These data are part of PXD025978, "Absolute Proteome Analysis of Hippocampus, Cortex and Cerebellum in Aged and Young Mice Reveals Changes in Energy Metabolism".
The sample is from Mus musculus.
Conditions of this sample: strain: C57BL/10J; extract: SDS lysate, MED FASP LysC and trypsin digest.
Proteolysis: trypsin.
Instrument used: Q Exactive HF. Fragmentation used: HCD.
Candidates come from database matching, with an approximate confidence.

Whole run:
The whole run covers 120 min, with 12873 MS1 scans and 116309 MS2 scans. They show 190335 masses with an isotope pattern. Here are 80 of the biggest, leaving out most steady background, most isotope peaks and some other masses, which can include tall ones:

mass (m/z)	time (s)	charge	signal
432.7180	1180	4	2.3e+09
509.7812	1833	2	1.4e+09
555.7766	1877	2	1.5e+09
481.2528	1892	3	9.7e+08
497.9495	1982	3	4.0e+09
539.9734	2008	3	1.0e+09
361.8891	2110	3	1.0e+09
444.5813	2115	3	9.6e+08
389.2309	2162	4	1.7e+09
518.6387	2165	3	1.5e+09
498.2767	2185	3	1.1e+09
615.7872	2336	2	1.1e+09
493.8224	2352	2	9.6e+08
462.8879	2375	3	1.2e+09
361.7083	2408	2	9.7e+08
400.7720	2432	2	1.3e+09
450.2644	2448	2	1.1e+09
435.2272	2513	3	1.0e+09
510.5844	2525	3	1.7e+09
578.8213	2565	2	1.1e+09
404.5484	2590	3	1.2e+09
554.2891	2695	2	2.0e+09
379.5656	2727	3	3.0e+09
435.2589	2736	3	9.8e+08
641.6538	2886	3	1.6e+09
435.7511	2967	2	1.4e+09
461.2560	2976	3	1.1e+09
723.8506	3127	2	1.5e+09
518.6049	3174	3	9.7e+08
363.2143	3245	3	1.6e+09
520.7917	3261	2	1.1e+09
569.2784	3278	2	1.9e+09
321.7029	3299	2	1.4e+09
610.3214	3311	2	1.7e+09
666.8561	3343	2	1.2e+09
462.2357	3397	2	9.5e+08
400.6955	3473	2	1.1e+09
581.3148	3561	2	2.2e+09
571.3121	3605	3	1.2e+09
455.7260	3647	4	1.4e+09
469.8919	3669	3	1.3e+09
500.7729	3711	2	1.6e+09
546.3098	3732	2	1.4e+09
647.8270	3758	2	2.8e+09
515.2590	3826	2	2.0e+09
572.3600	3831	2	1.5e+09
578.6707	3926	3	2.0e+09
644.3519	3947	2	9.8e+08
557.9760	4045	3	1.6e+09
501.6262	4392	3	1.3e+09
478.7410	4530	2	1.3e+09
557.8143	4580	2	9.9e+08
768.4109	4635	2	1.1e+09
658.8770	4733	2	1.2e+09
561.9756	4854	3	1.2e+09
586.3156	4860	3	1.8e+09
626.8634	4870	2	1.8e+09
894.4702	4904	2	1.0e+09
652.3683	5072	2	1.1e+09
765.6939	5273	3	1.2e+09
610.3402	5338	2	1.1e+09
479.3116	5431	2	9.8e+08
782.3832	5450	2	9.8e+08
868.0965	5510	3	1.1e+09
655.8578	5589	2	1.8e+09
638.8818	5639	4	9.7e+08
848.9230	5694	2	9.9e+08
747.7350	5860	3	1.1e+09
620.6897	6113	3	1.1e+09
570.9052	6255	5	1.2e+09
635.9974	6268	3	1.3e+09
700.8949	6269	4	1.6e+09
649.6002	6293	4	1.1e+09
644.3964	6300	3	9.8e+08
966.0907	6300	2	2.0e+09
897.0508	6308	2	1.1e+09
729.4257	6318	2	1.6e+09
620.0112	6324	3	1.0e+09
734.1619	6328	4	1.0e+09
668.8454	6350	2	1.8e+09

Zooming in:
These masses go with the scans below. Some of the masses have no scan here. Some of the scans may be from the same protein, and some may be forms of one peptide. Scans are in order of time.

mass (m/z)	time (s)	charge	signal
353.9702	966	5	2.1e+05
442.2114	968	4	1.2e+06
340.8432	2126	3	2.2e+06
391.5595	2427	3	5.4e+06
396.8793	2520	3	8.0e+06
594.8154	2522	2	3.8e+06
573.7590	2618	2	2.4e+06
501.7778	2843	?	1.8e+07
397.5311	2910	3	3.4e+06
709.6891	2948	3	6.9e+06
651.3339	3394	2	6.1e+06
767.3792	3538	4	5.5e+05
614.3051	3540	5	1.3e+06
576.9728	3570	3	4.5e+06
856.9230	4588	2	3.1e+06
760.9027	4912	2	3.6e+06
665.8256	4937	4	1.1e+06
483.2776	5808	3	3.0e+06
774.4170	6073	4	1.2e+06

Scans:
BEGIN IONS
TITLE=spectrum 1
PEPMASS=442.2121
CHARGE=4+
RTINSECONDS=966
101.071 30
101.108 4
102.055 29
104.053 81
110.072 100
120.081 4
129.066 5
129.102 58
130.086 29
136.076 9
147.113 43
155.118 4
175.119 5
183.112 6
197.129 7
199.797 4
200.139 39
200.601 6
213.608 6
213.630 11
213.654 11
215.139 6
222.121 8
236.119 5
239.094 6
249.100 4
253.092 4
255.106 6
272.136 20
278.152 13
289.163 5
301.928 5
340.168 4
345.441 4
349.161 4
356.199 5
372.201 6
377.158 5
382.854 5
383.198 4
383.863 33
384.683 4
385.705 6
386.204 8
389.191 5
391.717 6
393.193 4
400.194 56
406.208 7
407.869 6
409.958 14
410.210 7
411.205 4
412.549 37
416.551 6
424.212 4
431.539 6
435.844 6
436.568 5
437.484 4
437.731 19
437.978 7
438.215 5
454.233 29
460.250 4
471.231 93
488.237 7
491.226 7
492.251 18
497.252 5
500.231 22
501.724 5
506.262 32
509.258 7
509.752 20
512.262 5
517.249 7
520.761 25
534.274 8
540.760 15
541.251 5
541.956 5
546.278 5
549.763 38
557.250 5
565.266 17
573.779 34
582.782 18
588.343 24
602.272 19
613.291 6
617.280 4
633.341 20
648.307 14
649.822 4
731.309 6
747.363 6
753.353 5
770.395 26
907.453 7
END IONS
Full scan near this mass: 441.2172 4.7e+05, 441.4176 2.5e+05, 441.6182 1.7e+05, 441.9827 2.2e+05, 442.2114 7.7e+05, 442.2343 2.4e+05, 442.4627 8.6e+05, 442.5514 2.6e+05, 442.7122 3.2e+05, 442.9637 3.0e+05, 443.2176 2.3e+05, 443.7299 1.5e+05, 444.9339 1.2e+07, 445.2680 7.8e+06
Matched peaks:
147.113	y1
278.152	y2
406.208	y3
534.274	y4
633.341	y5
770.395	y6
385.705	y6²⁺
907.453	y7
454.233	y7²⁺
582.782	y9²⁺
648.307	y10²⁺
272.136	b2
400.194	b3
200.601	b3²⁺
471.231	b4
236.119	b4²⁺
602.272	b5
731.309	b6
129.102	y1-H2O
130.086	y1-NH3
389.191	y3-NH3
517.249	y4-NH3
509.752	y8-NH3²⁺
573.779	y9-H2O²⁺
255.106	b2-NH3
372.201	a3
101.071	imm Q
101.108	imm K
102.055	imm E
104.053	imm M
110.072	imm H
First choice: DRQAMEQHHVQQMK (prob. 0.99)

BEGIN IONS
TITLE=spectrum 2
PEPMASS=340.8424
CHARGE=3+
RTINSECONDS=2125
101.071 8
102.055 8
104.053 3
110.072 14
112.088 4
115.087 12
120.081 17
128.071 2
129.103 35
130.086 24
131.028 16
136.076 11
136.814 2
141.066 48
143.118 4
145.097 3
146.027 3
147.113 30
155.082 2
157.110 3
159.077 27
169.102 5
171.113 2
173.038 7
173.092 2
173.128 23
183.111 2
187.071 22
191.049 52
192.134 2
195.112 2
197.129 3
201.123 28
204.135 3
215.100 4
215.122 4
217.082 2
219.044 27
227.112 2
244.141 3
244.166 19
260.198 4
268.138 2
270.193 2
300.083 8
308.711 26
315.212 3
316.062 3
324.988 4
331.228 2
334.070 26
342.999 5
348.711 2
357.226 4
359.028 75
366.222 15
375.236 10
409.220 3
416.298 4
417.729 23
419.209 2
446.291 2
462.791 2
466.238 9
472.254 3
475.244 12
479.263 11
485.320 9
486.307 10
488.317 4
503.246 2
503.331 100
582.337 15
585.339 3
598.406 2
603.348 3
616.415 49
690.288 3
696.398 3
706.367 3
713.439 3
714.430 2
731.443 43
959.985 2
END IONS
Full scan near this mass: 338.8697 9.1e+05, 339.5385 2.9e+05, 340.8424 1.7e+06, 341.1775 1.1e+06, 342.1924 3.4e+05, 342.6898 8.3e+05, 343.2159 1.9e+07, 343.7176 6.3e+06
Matched peaks:
147.113	y1
260.198	y2
416.298	y3
503.331	y4
616.415	y5
308.711	y5²⁺
731.443	y6
366.222	y6²⁺
417.729	y7²⁺
475.244	y8²⁺
187.071	b2
129.103	y1-H2O
130.086	y1-NH3
485.320	y4-H2O
486.307	y4-NH3
598.406	y5-H2O
713.439	y6-H2O
409.220	y7-NH3²⁺
466.238	y8-H2O²⁺
159.077	a2
173.128	IS-CO internal
191.049	DC-CO internal
201.123	IS internal
219.044	DC internal
244.141	SR internal
270.193	RL internal
334.070	DCD internal
357.226	ISR internal
472.254	DISR internal
112.088	imm R-NH3
First choice: ADCDISRLK (prob. 0.99)

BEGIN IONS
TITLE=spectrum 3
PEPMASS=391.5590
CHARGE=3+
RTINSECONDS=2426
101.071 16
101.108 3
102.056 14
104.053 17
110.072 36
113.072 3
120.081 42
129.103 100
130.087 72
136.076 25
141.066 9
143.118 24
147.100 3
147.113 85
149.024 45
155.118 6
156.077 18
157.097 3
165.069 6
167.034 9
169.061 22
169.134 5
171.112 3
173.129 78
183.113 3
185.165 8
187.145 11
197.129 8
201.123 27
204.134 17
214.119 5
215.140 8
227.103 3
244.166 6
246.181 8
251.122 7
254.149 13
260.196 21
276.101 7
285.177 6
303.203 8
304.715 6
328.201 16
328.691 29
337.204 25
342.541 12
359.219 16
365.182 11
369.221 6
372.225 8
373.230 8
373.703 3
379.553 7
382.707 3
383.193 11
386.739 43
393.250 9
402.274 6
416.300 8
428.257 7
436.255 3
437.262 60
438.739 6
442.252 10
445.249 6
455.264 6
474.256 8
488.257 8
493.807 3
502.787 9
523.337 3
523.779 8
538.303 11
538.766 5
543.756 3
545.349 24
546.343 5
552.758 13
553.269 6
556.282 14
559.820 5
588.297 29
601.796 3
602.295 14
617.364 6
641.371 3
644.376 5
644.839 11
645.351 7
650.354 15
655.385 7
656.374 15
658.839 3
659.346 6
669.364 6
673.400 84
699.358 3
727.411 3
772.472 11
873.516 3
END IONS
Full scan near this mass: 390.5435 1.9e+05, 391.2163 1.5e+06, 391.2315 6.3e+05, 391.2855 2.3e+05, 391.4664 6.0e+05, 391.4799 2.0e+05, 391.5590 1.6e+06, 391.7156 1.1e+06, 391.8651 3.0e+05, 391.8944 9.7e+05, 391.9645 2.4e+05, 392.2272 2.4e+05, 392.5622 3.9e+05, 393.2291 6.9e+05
Matched peaks:
147.113	y1
260.196	y2
416.300	y3
673.400	y5
337.204	y5²⁺
772.472	y6
386.739	y6²⁺
873.516	y7
437.262	y7²⁺
493.807	y8²⁺
129.103	y1-H2O
130.087	y1-NH3
655.385	y5-H2O
656.374	y5-NH3
328.201	y5-H2O²⁺
328.691	y5-NH3²⁺
428.257	y7-H2O²⁺
169.061	b2-H2O
383.193	b4-H2O
102.056	a1
101.071	imm Q
101.108	imm K
First choice: EGLTVQERLK (prob. 0.99)

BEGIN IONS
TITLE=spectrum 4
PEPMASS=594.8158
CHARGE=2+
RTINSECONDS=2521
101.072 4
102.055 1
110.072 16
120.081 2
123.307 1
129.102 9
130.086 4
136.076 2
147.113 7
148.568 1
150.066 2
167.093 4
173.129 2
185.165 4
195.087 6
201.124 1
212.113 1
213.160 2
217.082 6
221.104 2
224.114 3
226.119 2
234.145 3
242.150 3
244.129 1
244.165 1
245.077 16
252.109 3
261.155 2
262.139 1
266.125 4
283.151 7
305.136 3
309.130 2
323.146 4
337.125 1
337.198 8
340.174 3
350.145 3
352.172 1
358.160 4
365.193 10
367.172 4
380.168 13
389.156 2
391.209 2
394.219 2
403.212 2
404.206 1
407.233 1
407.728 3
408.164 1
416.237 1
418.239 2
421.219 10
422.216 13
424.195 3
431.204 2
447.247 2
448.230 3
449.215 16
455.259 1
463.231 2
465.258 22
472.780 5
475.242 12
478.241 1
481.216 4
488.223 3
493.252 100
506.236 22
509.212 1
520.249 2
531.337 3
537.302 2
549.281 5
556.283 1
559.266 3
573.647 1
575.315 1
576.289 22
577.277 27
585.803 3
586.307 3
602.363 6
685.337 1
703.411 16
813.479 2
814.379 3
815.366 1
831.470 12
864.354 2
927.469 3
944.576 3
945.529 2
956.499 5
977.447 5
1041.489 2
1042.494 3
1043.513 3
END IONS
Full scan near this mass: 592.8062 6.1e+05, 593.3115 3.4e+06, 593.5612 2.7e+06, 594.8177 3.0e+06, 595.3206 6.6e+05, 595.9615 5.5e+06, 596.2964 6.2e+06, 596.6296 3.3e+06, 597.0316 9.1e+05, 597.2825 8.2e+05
Matched peaks:
147.113	y1
262.139	y2
418.239	y3
602.363	y5
703.411	y6
831.470	y7
416.237	y7²⁺
472.780	y8²⁺
537.302	y9²⁺
245.077	b2
358.160	b3
129.102	y1-H2O
130.086	y1-NH3
244.129	y2-H2O
407.233	y7-H2O²⁺
407.728	y7-NH3²⁺
217.082	a2
586.307	precursor-NH3²⁺
101.072	imm Q
102.055	imm E
First choice: DELQTALRDK (prob. 0.99)

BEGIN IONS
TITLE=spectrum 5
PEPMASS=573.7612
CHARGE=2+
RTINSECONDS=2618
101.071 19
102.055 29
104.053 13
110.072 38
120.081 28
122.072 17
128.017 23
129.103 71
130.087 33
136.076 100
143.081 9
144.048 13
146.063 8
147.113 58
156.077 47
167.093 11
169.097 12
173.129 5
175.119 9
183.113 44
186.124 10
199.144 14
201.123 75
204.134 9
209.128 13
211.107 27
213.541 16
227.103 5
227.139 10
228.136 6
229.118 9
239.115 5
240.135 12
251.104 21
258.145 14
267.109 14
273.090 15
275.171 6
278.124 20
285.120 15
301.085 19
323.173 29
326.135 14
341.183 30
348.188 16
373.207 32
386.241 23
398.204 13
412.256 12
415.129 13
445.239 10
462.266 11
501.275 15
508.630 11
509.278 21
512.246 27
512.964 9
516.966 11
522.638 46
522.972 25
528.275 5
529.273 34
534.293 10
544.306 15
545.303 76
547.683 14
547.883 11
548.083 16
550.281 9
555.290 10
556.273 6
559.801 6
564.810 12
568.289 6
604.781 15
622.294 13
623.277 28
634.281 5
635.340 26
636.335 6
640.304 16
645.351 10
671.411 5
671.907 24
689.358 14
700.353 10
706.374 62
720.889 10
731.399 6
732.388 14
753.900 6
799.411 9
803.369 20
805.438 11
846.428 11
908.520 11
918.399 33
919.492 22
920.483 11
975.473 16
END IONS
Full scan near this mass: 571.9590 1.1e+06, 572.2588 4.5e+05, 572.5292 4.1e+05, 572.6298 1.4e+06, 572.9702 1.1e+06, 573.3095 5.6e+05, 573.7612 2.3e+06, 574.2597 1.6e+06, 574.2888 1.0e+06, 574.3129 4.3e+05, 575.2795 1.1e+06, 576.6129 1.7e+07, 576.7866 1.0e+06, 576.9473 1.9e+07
Matched peaks:
156.077	y1
285.120	y2
398.204	y3
512.246	y4
640.304	y5
803.369	y6
918.399	y7
229.118	b2
267.109	y2-H2O
622.294	y5-H2O
623.277	y5-NH3
211.107	b2-H2O
326.135	b3-H2O
102.055	a1
201.123	a2
101.071	imm Q
110.072	imm H
136.076	imm Y
First choice: EVDYQNLEH (prob. 0.99)

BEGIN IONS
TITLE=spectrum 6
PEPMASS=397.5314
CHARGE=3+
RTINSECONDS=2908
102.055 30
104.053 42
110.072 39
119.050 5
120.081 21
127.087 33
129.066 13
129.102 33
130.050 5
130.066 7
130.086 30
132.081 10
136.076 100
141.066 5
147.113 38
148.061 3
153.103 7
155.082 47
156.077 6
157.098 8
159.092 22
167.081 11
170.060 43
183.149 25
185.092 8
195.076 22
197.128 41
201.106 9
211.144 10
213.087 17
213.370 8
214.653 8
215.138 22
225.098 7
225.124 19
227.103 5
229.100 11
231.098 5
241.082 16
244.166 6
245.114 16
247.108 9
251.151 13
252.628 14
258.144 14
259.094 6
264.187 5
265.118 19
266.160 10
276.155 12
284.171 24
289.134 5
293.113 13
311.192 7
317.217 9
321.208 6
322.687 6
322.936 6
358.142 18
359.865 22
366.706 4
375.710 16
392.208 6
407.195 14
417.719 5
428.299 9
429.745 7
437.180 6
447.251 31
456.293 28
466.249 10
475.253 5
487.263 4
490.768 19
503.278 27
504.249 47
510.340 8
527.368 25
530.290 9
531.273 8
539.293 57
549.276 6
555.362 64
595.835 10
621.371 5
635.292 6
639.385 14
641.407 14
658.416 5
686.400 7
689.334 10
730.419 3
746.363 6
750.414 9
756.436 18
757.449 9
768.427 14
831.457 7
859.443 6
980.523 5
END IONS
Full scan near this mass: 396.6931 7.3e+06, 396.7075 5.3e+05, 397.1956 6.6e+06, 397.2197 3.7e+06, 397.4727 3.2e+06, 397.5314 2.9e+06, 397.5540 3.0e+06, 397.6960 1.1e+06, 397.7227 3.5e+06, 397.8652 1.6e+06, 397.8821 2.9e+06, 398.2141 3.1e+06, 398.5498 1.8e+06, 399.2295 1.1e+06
Matched peaks:
147.113	y1
284.171	y2
510.340	y4
639.385	y5
768.427	y6
466.249	y7²⁺
259.094	b2
129.102	y1-H2O
130.086	y1-NH3
266.160	y2-H2O
621.371	y5-H2O
311.192	y5-H2O²⁺
750.414	y6-H2O
375.710	y6-H2O²⁺
241.082	b2-H2O
102.055	a1
231.098	a2
110.072	imm H
136.076	imm Y
First choice: EEYEELLHK isolated at M+1 (prob. 0.99)

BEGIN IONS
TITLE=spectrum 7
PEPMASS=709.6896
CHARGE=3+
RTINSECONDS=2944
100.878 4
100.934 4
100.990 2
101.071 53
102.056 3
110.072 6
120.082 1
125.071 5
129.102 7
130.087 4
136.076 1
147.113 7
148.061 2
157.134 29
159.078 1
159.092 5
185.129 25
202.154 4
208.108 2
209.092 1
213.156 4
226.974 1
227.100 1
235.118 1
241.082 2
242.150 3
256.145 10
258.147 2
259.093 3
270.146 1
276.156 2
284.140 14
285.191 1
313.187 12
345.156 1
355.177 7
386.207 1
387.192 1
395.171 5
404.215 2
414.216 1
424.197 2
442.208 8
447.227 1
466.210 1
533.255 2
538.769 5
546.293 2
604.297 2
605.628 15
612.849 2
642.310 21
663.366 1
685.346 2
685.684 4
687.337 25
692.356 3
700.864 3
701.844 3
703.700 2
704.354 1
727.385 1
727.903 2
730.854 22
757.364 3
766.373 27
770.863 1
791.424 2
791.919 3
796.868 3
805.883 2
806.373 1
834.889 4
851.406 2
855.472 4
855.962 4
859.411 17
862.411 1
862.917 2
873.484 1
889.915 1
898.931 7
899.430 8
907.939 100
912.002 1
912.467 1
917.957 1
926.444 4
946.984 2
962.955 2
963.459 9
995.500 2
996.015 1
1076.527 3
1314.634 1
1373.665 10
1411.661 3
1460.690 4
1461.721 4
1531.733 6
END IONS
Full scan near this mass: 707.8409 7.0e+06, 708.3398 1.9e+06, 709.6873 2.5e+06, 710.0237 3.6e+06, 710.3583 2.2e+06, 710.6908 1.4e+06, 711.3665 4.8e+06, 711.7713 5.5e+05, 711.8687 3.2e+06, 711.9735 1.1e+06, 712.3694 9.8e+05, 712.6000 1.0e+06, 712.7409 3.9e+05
Matched peaks:
147.113	y1
276.156	y2
404.215	y3
533.255	y4
604.297	y5
1076.527	y9
538.769	y9²⁺
1373.665	y12
687.337	y12²⁺
1460.690	y13
730.854	y13²⁺
1531.733	y14
766.373	y14²⁺
859.411	y15²⁺
907.939	y16²⁺
605.628	y16³⁺
185.129	b2
313.187	b3
926.444	b17²⁺
129.102	y1-H2O
130.087	y1-NH3
258.147	y2-H2O
386.207	y3-H2O
387.192	y3-NH3
757.364	y14-H2O²⁺
898.931	y16-H2O²⁺
899.430	y16-NH3²⁺
962.955	y17-H2O²⁺
963.459	y17-NH3²⁺
157.134	a2
285.191	a3
159.078	AS internal
242.150	LQ internal
256.145	PW-CO internal
284.140	PW internal
345.156	WAS internal
355.177	PWA internal
442.208	PWAS internal
101.071	imm Q
102.056	imm E
159.092	imm W
First choice: ALQPWASPAESRTQAEQEK (prob. 0.99)

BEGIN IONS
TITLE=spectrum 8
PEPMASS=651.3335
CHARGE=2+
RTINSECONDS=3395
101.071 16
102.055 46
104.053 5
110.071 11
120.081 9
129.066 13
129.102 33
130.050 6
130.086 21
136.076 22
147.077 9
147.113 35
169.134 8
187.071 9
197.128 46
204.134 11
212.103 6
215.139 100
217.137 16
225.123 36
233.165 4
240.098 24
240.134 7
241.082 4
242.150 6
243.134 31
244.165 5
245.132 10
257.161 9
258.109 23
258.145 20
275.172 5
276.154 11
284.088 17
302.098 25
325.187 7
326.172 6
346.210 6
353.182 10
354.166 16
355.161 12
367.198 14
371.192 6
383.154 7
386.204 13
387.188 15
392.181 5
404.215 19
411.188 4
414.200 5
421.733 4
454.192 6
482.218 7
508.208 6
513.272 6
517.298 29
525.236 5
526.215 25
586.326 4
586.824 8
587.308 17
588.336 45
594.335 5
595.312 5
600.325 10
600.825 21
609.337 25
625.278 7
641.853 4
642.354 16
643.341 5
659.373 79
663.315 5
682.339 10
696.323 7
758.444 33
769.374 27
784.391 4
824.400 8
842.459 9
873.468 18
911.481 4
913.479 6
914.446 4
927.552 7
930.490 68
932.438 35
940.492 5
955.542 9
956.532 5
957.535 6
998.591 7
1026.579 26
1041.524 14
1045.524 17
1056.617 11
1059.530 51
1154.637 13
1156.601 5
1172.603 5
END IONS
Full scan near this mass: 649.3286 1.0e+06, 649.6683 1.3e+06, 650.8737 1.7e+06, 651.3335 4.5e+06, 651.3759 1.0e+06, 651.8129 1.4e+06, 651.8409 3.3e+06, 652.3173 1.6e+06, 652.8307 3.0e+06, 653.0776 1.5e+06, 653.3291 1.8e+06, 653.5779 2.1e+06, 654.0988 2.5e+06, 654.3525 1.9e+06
Matched peaks:
147.113	y1
276.154	y2
404.215	y3
517.298	y4
588.336	y5
659.373	y6
758.444	y7
873.468	y8
930.490	y9
1059.530	y10
243.134	b2
129.102	y1-H2O
130.086	y1-NH3
258.145	y2-H2O
386.204	y3-H2O
387.188	y3-NH3
1041.524	y10-H2O
225.123	b2-H2O
354.166	b3-H2O
411.188	b4-H2O
526.215	b5-H2O
625.278	b6-H2O
696.323	b7-H2O
102.055	a1
215.139	a2
187.071	EG internal
242.150	LQ internal
284.088	EGD-H2O internal
302.098	EGD internal
101.071	imm Q
First choice: ELEGDVAALQEK (prob. 0.99)
Probable second peptide in the scan: EQIYSSLDYGK (2+), giving y2 204.134, b2 258.109, y3 367.198, b3 371.192, y5 595.312, y6 682.339, y7 769.374, y8 932.438, y9 1045.524

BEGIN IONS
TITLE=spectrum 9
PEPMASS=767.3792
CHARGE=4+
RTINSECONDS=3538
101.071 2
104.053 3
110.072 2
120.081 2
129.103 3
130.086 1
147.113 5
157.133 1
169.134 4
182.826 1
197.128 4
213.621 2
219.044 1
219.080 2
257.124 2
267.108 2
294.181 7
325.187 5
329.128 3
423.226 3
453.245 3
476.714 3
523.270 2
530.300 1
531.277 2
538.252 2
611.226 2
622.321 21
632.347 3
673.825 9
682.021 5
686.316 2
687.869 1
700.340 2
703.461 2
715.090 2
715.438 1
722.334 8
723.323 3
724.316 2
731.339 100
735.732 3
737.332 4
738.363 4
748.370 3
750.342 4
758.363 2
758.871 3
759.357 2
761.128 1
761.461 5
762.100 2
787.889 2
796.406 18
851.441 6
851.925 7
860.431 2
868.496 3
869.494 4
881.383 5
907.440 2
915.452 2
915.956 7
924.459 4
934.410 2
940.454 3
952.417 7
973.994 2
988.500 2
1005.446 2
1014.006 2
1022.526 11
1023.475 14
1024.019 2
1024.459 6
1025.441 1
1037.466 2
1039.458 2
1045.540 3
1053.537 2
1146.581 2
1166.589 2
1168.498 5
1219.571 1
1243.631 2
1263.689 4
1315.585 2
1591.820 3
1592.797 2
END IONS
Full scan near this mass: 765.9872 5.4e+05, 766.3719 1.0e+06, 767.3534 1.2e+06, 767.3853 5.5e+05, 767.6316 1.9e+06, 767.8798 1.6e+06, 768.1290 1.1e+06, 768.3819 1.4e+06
Matched peaks:
147.113	y1
940.454	y7
1053.537	y8
1263.689	y10
632.347	y10²⁺
1591.820	y13
796.406	y13²⁺
531.277	y13³⁺
860.431	y14²⁺
924.459	y15²⁺
973.994	y16²⁺
1022.526	y17²⁺
682.021	y17³⁺
267.108	b2
750.342	b7
881.383	b8
952.417	b9
476.714	b9²⁺
1023.475	b10
1219.571	b12
738.363	b14²⁺
129.103	y1-H2O
130.086	y1-NH3
687.869	y11-NH3²⁺
787.889	y13-NH3²⁺
851.441	y14-H2O²⁺
851.925	y14-NH3²⁺
915.452	y15-H2O²⁺
915.956	y15-NH3²⁺
1014.006	y17-NH3²⁺
934.410	b9-H2O
1005.446	b10-H2O
325.187	PVQ internal
329.128	QPC internal
453.245	PVQQ internal
101.071	imm Q
104.053	imm M
110.072	imm H
First choice: EHPIESGMAAPVQQPCQPILNEQEHRK (prob. 0.99)

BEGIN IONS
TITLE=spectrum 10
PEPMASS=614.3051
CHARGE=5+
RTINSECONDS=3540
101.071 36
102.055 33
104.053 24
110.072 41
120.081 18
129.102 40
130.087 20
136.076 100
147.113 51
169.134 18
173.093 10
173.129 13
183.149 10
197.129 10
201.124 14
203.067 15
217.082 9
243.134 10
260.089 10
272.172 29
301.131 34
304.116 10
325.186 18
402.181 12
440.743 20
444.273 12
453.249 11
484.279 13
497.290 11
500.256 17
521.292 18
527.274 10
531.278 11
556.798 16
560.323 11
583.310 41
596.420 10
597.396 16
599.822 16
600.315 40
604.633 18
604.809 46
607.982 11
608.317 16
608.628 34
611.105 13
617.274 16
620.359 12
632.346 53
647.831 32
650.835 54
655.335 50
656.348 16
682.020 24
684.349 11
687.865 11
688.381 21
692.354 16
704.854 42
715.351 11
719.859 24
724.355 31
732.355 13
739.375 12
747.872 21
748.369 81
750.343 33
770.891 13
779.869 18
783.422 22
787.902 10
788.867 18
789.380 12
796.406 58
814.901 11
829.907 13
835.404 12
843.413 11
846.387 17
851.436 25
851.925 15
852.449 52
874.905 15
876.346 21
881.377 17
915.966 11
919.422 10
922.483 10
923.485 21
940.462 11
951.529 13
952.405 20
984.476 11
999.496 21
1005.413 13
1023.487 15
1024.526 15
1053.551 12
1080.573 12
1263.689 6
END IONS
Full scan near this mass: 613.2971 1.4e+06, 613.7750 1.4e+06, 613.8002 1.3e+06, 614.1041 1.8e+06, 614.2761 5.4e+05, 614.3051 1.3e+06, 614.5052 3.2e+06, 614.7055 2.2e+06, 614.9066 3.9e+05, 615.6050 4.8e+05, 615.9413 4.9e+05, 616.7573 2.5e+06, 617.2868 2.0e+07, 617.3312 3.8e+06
Matched peaks:
147.113	y1
940.462	y7
1053.551	y8
527.274	y8²⁺
1263.689	y10
632.346	y10²⁺
747.872	y12²⁺
796.406	y13²⁺
531.278	y13³⁺
682.020	y17³⁺
750.343	b7
881.377	b8
952.405	b9
129.102	y1-H2O
130.087	y1-NH3
687.865	y11-NH3²⁺
739.375	y12-NH3²⁺
787.902	y13-NH3²⁺
851.436	y14-H2O²⁺
851.925	y14-NH3²⁺
915.966	y15-NH3²⁺
102.055	a1
325.186	PVQ internal
453.249	PVQQ internal
101.071	imm Q
104.053	imm M
110.072	imm H
748.369	y12²⁺ isotope
First choice: EHPIESGMAAPVQQPCQPILNEQEHRK isolated at M+1 (prob. 0.90)

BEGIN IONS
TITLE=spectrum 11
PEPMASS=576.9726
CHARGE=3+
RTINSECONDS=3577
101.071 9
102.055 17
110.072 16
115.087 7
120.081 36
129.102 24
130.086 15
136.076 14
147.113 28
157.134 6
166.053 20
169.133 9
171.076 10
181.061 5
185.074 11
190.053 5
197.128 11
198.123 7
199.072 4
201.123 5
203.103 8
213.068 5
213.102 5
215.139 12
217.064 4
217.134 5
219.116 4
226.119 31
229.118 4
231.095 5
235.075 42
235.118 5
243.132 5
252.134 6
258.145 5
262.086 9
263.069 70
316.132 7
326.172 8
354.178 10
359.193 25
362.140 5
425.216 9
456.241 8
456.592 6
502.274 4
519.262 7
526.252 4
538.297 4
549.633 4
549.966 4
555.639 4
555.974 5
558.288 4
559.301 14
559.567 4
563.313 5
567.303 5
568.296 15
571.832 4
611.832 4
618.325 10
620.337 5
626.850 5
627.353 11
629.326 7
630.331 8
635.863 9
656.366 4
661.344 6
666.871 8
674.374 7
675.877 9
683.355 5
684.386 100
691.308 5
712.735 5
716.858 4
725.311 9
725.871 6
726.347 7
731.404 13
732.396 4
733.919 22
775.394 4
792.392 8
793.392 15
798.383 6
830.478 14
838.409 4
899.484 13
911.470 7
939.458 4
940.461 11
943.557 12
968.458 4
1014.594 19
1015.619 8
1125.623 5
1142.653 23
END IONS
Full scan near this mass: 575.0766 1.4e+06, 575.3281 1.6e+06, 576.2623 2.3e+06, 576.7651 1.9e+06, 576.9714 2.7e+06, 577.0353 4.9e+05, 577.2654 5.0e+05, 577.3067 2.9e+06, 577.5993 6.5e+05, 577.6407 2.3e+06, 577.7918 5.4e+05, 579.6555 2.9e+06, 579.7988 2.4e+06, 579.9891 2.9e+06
Matched peaks:
147.113	y1
830.478	y6
943.557	y7
1014.594	y8
1142.653	y9
571.832	y9²⁺
635.863	y10²⁺
229.118	b2
129.102	y1-H2O
130.086	y1-NH3
258.145	y2-NH3
1125.623	y9-NH3
563.313	y9-NH3²⁺
626.850	y10-H2O²⁺
627.353	y10-NH3²⁺
201.123	a2
101.071	imm Q
102.055	imm E
First choice: DLETQQALQRDRQK (prob. 0.85)

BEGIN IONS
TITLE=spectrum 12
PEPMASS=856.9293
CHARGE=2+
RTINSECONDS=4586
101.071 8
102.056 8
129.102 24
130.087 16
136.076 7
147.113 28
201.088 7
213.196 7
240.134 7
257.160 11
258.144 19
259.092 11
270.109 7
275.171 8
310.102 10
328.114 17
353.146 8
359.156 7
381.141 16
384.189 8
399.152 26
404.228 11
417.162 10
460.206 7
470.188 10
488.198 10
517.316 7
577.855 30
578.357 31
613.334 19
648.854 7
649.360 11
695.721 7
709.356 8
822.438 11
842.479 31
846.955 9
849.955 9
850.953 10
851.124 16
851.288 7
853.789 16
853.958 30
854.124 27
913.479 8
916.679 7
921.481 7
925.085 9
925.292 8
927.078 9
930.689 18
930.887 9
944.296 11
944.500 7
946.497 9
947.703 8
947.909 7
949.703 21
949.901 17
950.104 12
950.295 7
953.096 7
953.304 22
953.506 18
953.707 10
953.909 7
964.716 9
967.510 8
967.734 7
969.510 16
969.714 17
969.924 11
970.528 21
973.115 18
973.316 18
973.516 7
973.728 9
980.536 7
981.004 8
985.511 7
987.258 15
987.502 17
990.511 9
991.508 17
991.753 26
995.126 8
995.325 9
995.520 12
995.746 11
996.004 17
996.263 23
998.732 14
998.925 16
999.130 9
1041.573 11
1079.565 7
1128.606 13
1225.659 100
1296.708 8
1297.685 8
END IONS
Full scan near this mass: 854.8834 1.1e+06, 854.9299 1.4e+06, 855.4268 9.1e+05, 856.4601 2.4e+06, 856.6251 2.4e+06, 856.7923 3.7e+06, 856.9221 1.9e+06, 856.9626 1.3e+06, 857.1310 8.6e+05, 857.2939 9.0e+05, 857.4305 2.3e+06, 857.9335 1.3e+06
Matched peaks:
147.113	y1
404.228	y3
517.316	y4
842.479	y7
970.528	y9
1041.573	y10
1128.606	y11
1225.659	y12
613.334	y12²⁺
1296.708	y13
648.854	y13²⁺
259.092	b2
417.162	b4
488.198	b5
129.102	y1-H2O
130.087	y1-NH3
953.506	y9-NH3
328.114	b3-H2O
399.152	b4-H2O
470.188	b5-H2O
102.056	a1
460.206	a5
240.134	AAP internal
359.156	ESAA internal
384.189	PSAGA internal
649.360	y13²⁺ isotope
First choice: EESAAPSAGAPVEIWAK (prob. 0.99)

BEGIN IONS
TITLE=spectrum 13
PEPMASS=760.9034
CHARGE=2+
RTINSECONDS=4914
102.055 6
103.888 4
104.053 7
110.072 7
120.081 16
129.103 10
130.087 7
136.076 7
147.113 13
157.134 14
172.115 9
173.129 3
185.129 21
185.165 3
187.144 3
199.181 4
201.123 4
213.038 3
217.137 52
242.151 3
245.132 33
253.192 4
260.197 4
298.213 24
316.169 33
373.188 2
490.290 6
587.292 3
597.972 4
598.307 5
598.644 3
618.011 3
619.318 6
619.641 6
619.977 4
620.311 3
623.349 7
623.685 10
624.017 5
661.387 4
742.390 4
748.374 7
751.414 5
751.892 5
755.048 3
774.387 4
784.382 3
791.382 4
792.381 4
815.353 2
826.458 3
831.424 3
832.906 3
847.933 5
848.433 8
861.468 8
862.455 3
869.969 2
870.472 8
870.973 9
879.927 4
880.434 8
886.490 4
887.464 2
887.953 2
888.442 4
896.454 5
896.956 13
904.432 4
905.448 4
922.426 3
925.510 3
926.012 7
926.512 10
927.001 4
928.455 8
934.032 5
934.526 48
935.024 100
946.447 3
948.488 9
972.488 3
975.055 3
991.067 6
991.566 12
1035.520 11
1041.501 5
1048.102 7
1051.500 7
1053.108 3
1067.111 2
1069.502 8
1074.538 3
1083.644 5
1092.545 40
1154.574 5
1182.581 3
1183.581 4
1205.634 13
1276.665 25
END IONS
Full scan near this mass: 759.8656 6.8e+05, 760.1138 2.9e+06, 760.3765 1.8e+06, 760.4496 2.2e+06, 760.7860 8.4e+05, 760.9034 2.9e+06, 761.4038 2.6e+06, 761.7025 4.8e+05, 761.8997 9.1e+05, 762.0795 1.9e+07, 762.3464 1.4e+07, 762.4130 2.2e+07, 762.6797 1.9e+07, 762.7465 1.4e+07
Matched peaks:
147.113	y1
260.197	y2
490.290	y4
748.374	y6
948.488	y8
1035.520	y9
1092.545	y10
1205.634	y11
1276.665	y12
245.132	b2
316.169	b3
129.103	y1-H2O
130.087	y1-NH3
1074.538	y10-H2O
217.137	a2
751.892	precursor-H2O²⁺
242.151	ALG internal
298.213	IAL internal
102.055	imm E
104.053	imm M
First choice: MIALGSSLEETEIK (prob. 0.90)

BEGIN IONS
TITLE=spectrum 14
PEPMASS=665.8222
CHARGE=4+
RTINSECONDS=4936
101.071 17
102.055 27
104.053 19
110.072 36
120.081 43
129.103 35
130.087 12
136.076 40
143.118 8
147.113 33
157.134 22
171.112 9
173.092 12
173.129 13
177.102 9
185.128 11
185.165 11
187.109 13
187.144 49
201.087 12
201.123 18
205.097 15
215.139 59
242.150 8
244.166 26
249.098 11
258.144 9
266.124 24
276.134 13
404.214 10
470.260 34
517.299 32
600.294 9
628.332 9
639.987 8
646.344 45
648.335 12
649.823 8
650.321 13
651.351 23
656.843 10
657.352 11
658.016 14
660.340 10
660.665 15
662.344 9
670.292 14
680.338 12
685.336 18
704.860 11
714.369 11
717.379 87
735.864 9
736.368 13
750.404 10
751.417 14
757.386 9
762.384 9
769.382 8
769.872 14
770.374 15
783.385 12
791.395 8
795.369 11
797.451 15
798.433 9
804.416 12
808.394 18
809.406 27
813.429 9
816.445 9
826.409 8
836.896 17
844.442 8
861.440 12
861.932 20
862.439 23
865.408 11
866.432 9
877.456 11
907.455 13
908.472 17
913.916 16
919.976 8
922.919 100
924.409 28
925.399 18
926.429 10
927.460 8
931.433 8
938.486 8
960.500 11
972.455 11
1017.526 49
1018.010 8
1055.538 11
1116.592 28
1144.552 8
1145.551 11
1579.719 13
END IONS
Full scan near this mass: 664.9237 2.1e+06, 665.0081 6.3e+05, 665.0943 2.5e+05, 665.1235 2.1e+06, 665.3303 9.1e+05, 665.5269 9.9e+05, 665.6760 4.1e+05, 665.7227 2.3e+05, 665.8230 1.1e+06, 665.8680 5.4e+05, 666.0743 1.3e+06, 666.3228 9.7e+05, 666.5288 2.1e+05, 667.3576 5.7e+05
Matched peaks:
147.113	y1
404.214	y3
517.299	y4
646.344	y5
717.379	y6
816.445	y7
809.406	y15²⁺
266.124	b2
670.292	b5
783.385	b6
600.294	b9²⁺
649.823	b10²⁺
685.336	b11²⁺
735.864	b12²⁺
836.896	b14²⁺
865.408	b15²⁺
922.919	b16²⁺
972.455	b17²⁺
129.103	y1-H2O
130.087	y1-NH3
258.144	y2-H2O
628.332	y5-H2O
798.433	y7-H2O
249.098	b2-NH3
770.374	b13-H2O²⁺
913.916	b16-H2O²⁺
101.071	imm Q
102.055	imm E
104.053	imm M
110.072	imm H
120.081	imm F
736.368	b12²⁺ isotope
First choice: HQFQELMERVATSDGDVAELQEK (prob. 0.99)

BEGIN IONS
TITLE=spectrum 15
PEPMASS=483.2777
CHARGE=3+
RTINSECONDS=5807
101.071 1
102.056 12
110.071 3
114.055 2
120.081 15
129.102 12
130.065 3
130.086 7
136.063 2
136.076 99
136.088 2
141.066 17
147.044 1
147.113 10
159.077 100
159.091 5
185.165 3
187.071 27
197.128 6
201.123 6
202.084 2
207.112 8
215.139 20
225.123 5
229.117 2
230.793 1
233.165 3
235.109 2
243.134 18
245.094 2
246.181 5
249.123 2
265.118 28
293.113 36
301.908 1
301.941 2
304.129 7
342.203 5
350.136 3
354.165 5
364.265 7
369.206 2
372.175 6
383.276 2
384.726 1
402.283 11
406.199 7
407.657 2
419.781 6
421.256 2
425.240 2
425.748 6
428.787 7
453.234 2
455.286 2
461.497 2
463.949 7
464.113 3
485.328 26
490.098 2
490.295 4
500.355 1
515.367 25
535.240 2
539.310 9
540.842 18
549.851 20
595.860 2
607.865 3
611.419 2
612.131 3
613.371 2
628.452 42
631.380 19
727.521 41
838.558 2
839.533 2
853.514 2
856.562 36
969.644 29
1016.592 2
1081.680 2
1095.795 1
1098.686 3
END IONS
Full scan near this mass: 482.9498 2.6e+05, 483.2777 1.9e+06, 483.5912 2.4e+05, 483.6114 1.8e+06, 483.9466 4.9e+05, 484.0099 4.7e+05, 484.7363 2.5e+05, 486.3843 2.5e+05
Matched peaks:
147.113	y1
246.181	y2
402.283	y3
515.367	y4
628.452	y5
727.521	y6
364.265	y6²⁺
856.562	y7
428.787	y7²⁺
969.644	y8
485.328	y8²⁺
1098.686	y9
549.851	y9²⁺
631.380	y10²⁺
421.256	y10³⁺
187.071	b2
350.136	b3
129.102	y1-H2O
130.086	y1-NH3
611.419	y5-NH3
838.558	y7-H2O
839.533	y7-NH3
419.781	y7-H2O²⁺
540.842	y9-H2O²⁺
159.077	a2
201.123	EV-CO internal
207.112	AY-CO internal
215.139	EL-CO internal
225.123	EL-H2O internal
229.117	EV internal
235.109	AY internal
243.134	EL internal
265.118	YE-CO internal
293.113	YE internal
342.203	LEV internal
354.165	ELE-H2O internal
372.175	ELE internal
383.276	LLR internal
406.199	YEL internal
455.286	LEVL internal
535.240	YELE internal
102.056	imm E
136.076	imm Y
First choice: DAYELEVLLRVK (prob. 0.99)

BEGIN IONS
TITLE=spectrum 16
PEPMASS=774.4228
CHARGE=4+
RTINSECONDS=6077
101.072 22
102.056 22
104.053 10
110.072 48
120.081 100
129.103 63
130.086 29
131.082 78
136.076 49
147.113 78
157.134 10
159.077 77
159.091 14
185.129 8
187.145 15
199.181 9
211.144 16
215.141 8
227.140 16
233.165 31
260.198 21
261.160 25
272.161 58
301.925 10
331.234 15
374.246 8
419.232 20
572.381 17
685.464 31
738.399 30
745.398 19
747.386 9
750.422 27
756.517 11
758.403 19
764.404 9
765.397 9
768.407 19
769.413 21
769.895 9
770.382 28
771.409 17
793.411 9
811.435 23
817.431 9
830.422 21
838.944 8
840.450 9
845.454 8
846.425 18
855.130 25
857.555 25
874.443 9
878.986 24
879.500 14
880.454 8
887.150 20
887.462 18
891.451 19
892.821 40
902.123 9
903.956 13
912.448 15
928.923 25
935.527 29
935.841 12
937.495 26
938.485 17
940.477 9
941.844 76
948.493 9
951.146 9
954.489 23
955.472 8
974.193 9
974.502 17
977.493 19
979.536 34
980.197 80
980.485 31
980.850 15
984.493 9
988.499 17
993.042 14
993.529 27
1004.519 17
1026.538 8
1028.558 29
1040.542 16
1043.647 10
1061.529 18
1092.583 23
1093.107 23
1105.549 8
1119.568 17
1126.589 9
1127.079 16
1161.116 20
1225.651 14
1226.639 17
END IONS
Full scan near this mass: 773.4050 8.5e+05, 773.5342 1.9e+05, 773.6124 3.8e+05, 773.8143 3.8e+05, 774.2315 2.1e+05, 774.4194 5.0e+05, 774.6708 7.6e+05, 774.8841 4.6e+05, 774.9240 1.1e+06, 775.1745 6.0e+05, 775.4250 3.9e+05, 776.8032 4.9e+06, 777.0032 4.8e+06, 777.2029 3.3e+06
Matched peaks:
147.113	y1
260.198	y2
331.234	y3
572.381	y5
685.464	y6
857.555	y8
878.986	y16²⁺
935.527	y17²⁺
993.042	y18²⁺
1028.558	y19²⁺
1092.583	y20²⁺
1161.116	y21²⁺
1225.651	y22²⁺
817.431	y22³⁺
855.130	y23³⁺
892.821	y24³⁺
941.844	y25³⁺
979.536	y26³⁺
159.077	b2
272.161	b3
419.232	b4
1026.538	b18²⁺
1119.568	b20²⁺
129.103	y1-H2O
130.086	y1-NH3
845.454	b15-H2O²⁺
131.082	a2
157.134	AL-CO internal
185.129	AL internal
233.165	LF-CO internal
261.160	LF internal
374.246	LFL internal
101.072	imm Q
102.056	imm E
110.072	imm H
120.081	imm F
First choice: SALFLLEHQADINVRTQDGETALQLAIK (prob. 0.99)

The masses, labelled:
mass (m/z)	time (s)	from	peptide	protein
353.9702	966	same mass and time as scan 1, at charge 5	DRQAMEQHHVQQMK	Mprip
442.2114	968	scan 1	DRQAMEQHHVQQMK	Mprip
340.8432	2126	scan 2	ADCDISRLK	Mprip
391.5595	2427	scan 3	EGLTVQERLK	Mprip
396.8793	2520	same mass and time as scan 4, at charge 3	DELQTALRDK	Mprip
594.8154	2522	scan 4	DELQTALRDK	Mprip
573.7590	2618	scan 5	EVDYQNLEH	Mprip
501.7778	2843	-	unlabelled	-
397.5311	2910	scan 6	EEYEELLHK isolated at M+1	Mprip
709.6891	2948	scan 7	ALQPWASPAESRTQAEQEK	Mprip
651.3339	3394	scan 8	ELEGDVAALQEK	Mprip
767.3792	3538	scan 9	EHPIESGMAAPVQQPCQPILNEQEHRK	Mprip
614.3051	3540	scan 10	EHPIESGMAAPVQQPCQPILNEQEHRK isolated at M+1	Mprip
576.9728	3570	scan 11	DLETQQALQRDRQK	Mprip
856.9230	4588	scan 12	EESAAPSAGAPVEIWAK	Mprip
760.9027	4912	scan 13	MIALGSSLEETEIK	Mprip
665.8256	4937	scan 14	HQFQELMERVATSDGDVAELQEK	Mprip
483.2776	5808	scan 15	DAYELEVLLRVK	Mprip
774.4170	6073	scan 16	SALFLLEHQADINVRTQDGETALQLAIK	Ankfy1

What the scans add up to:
- Scans 1, 2, 3, 4, 5, 6, 7, 8, 9, 10, 11, 12, 13, 14 and 15: 14 peptides of Myosin phosphatase Rho-interacting protein (Mprip, Q5SWZ5). These scans cover residues 820-833, 957-979, 984-992, 1040-1053, 1358-1403, 1447-1463, 1732-1740, 1826-1839, 1932-1943, 2129-2140, 2156-2165, 2186-2194 and 2250-2259 of its 2269 residues.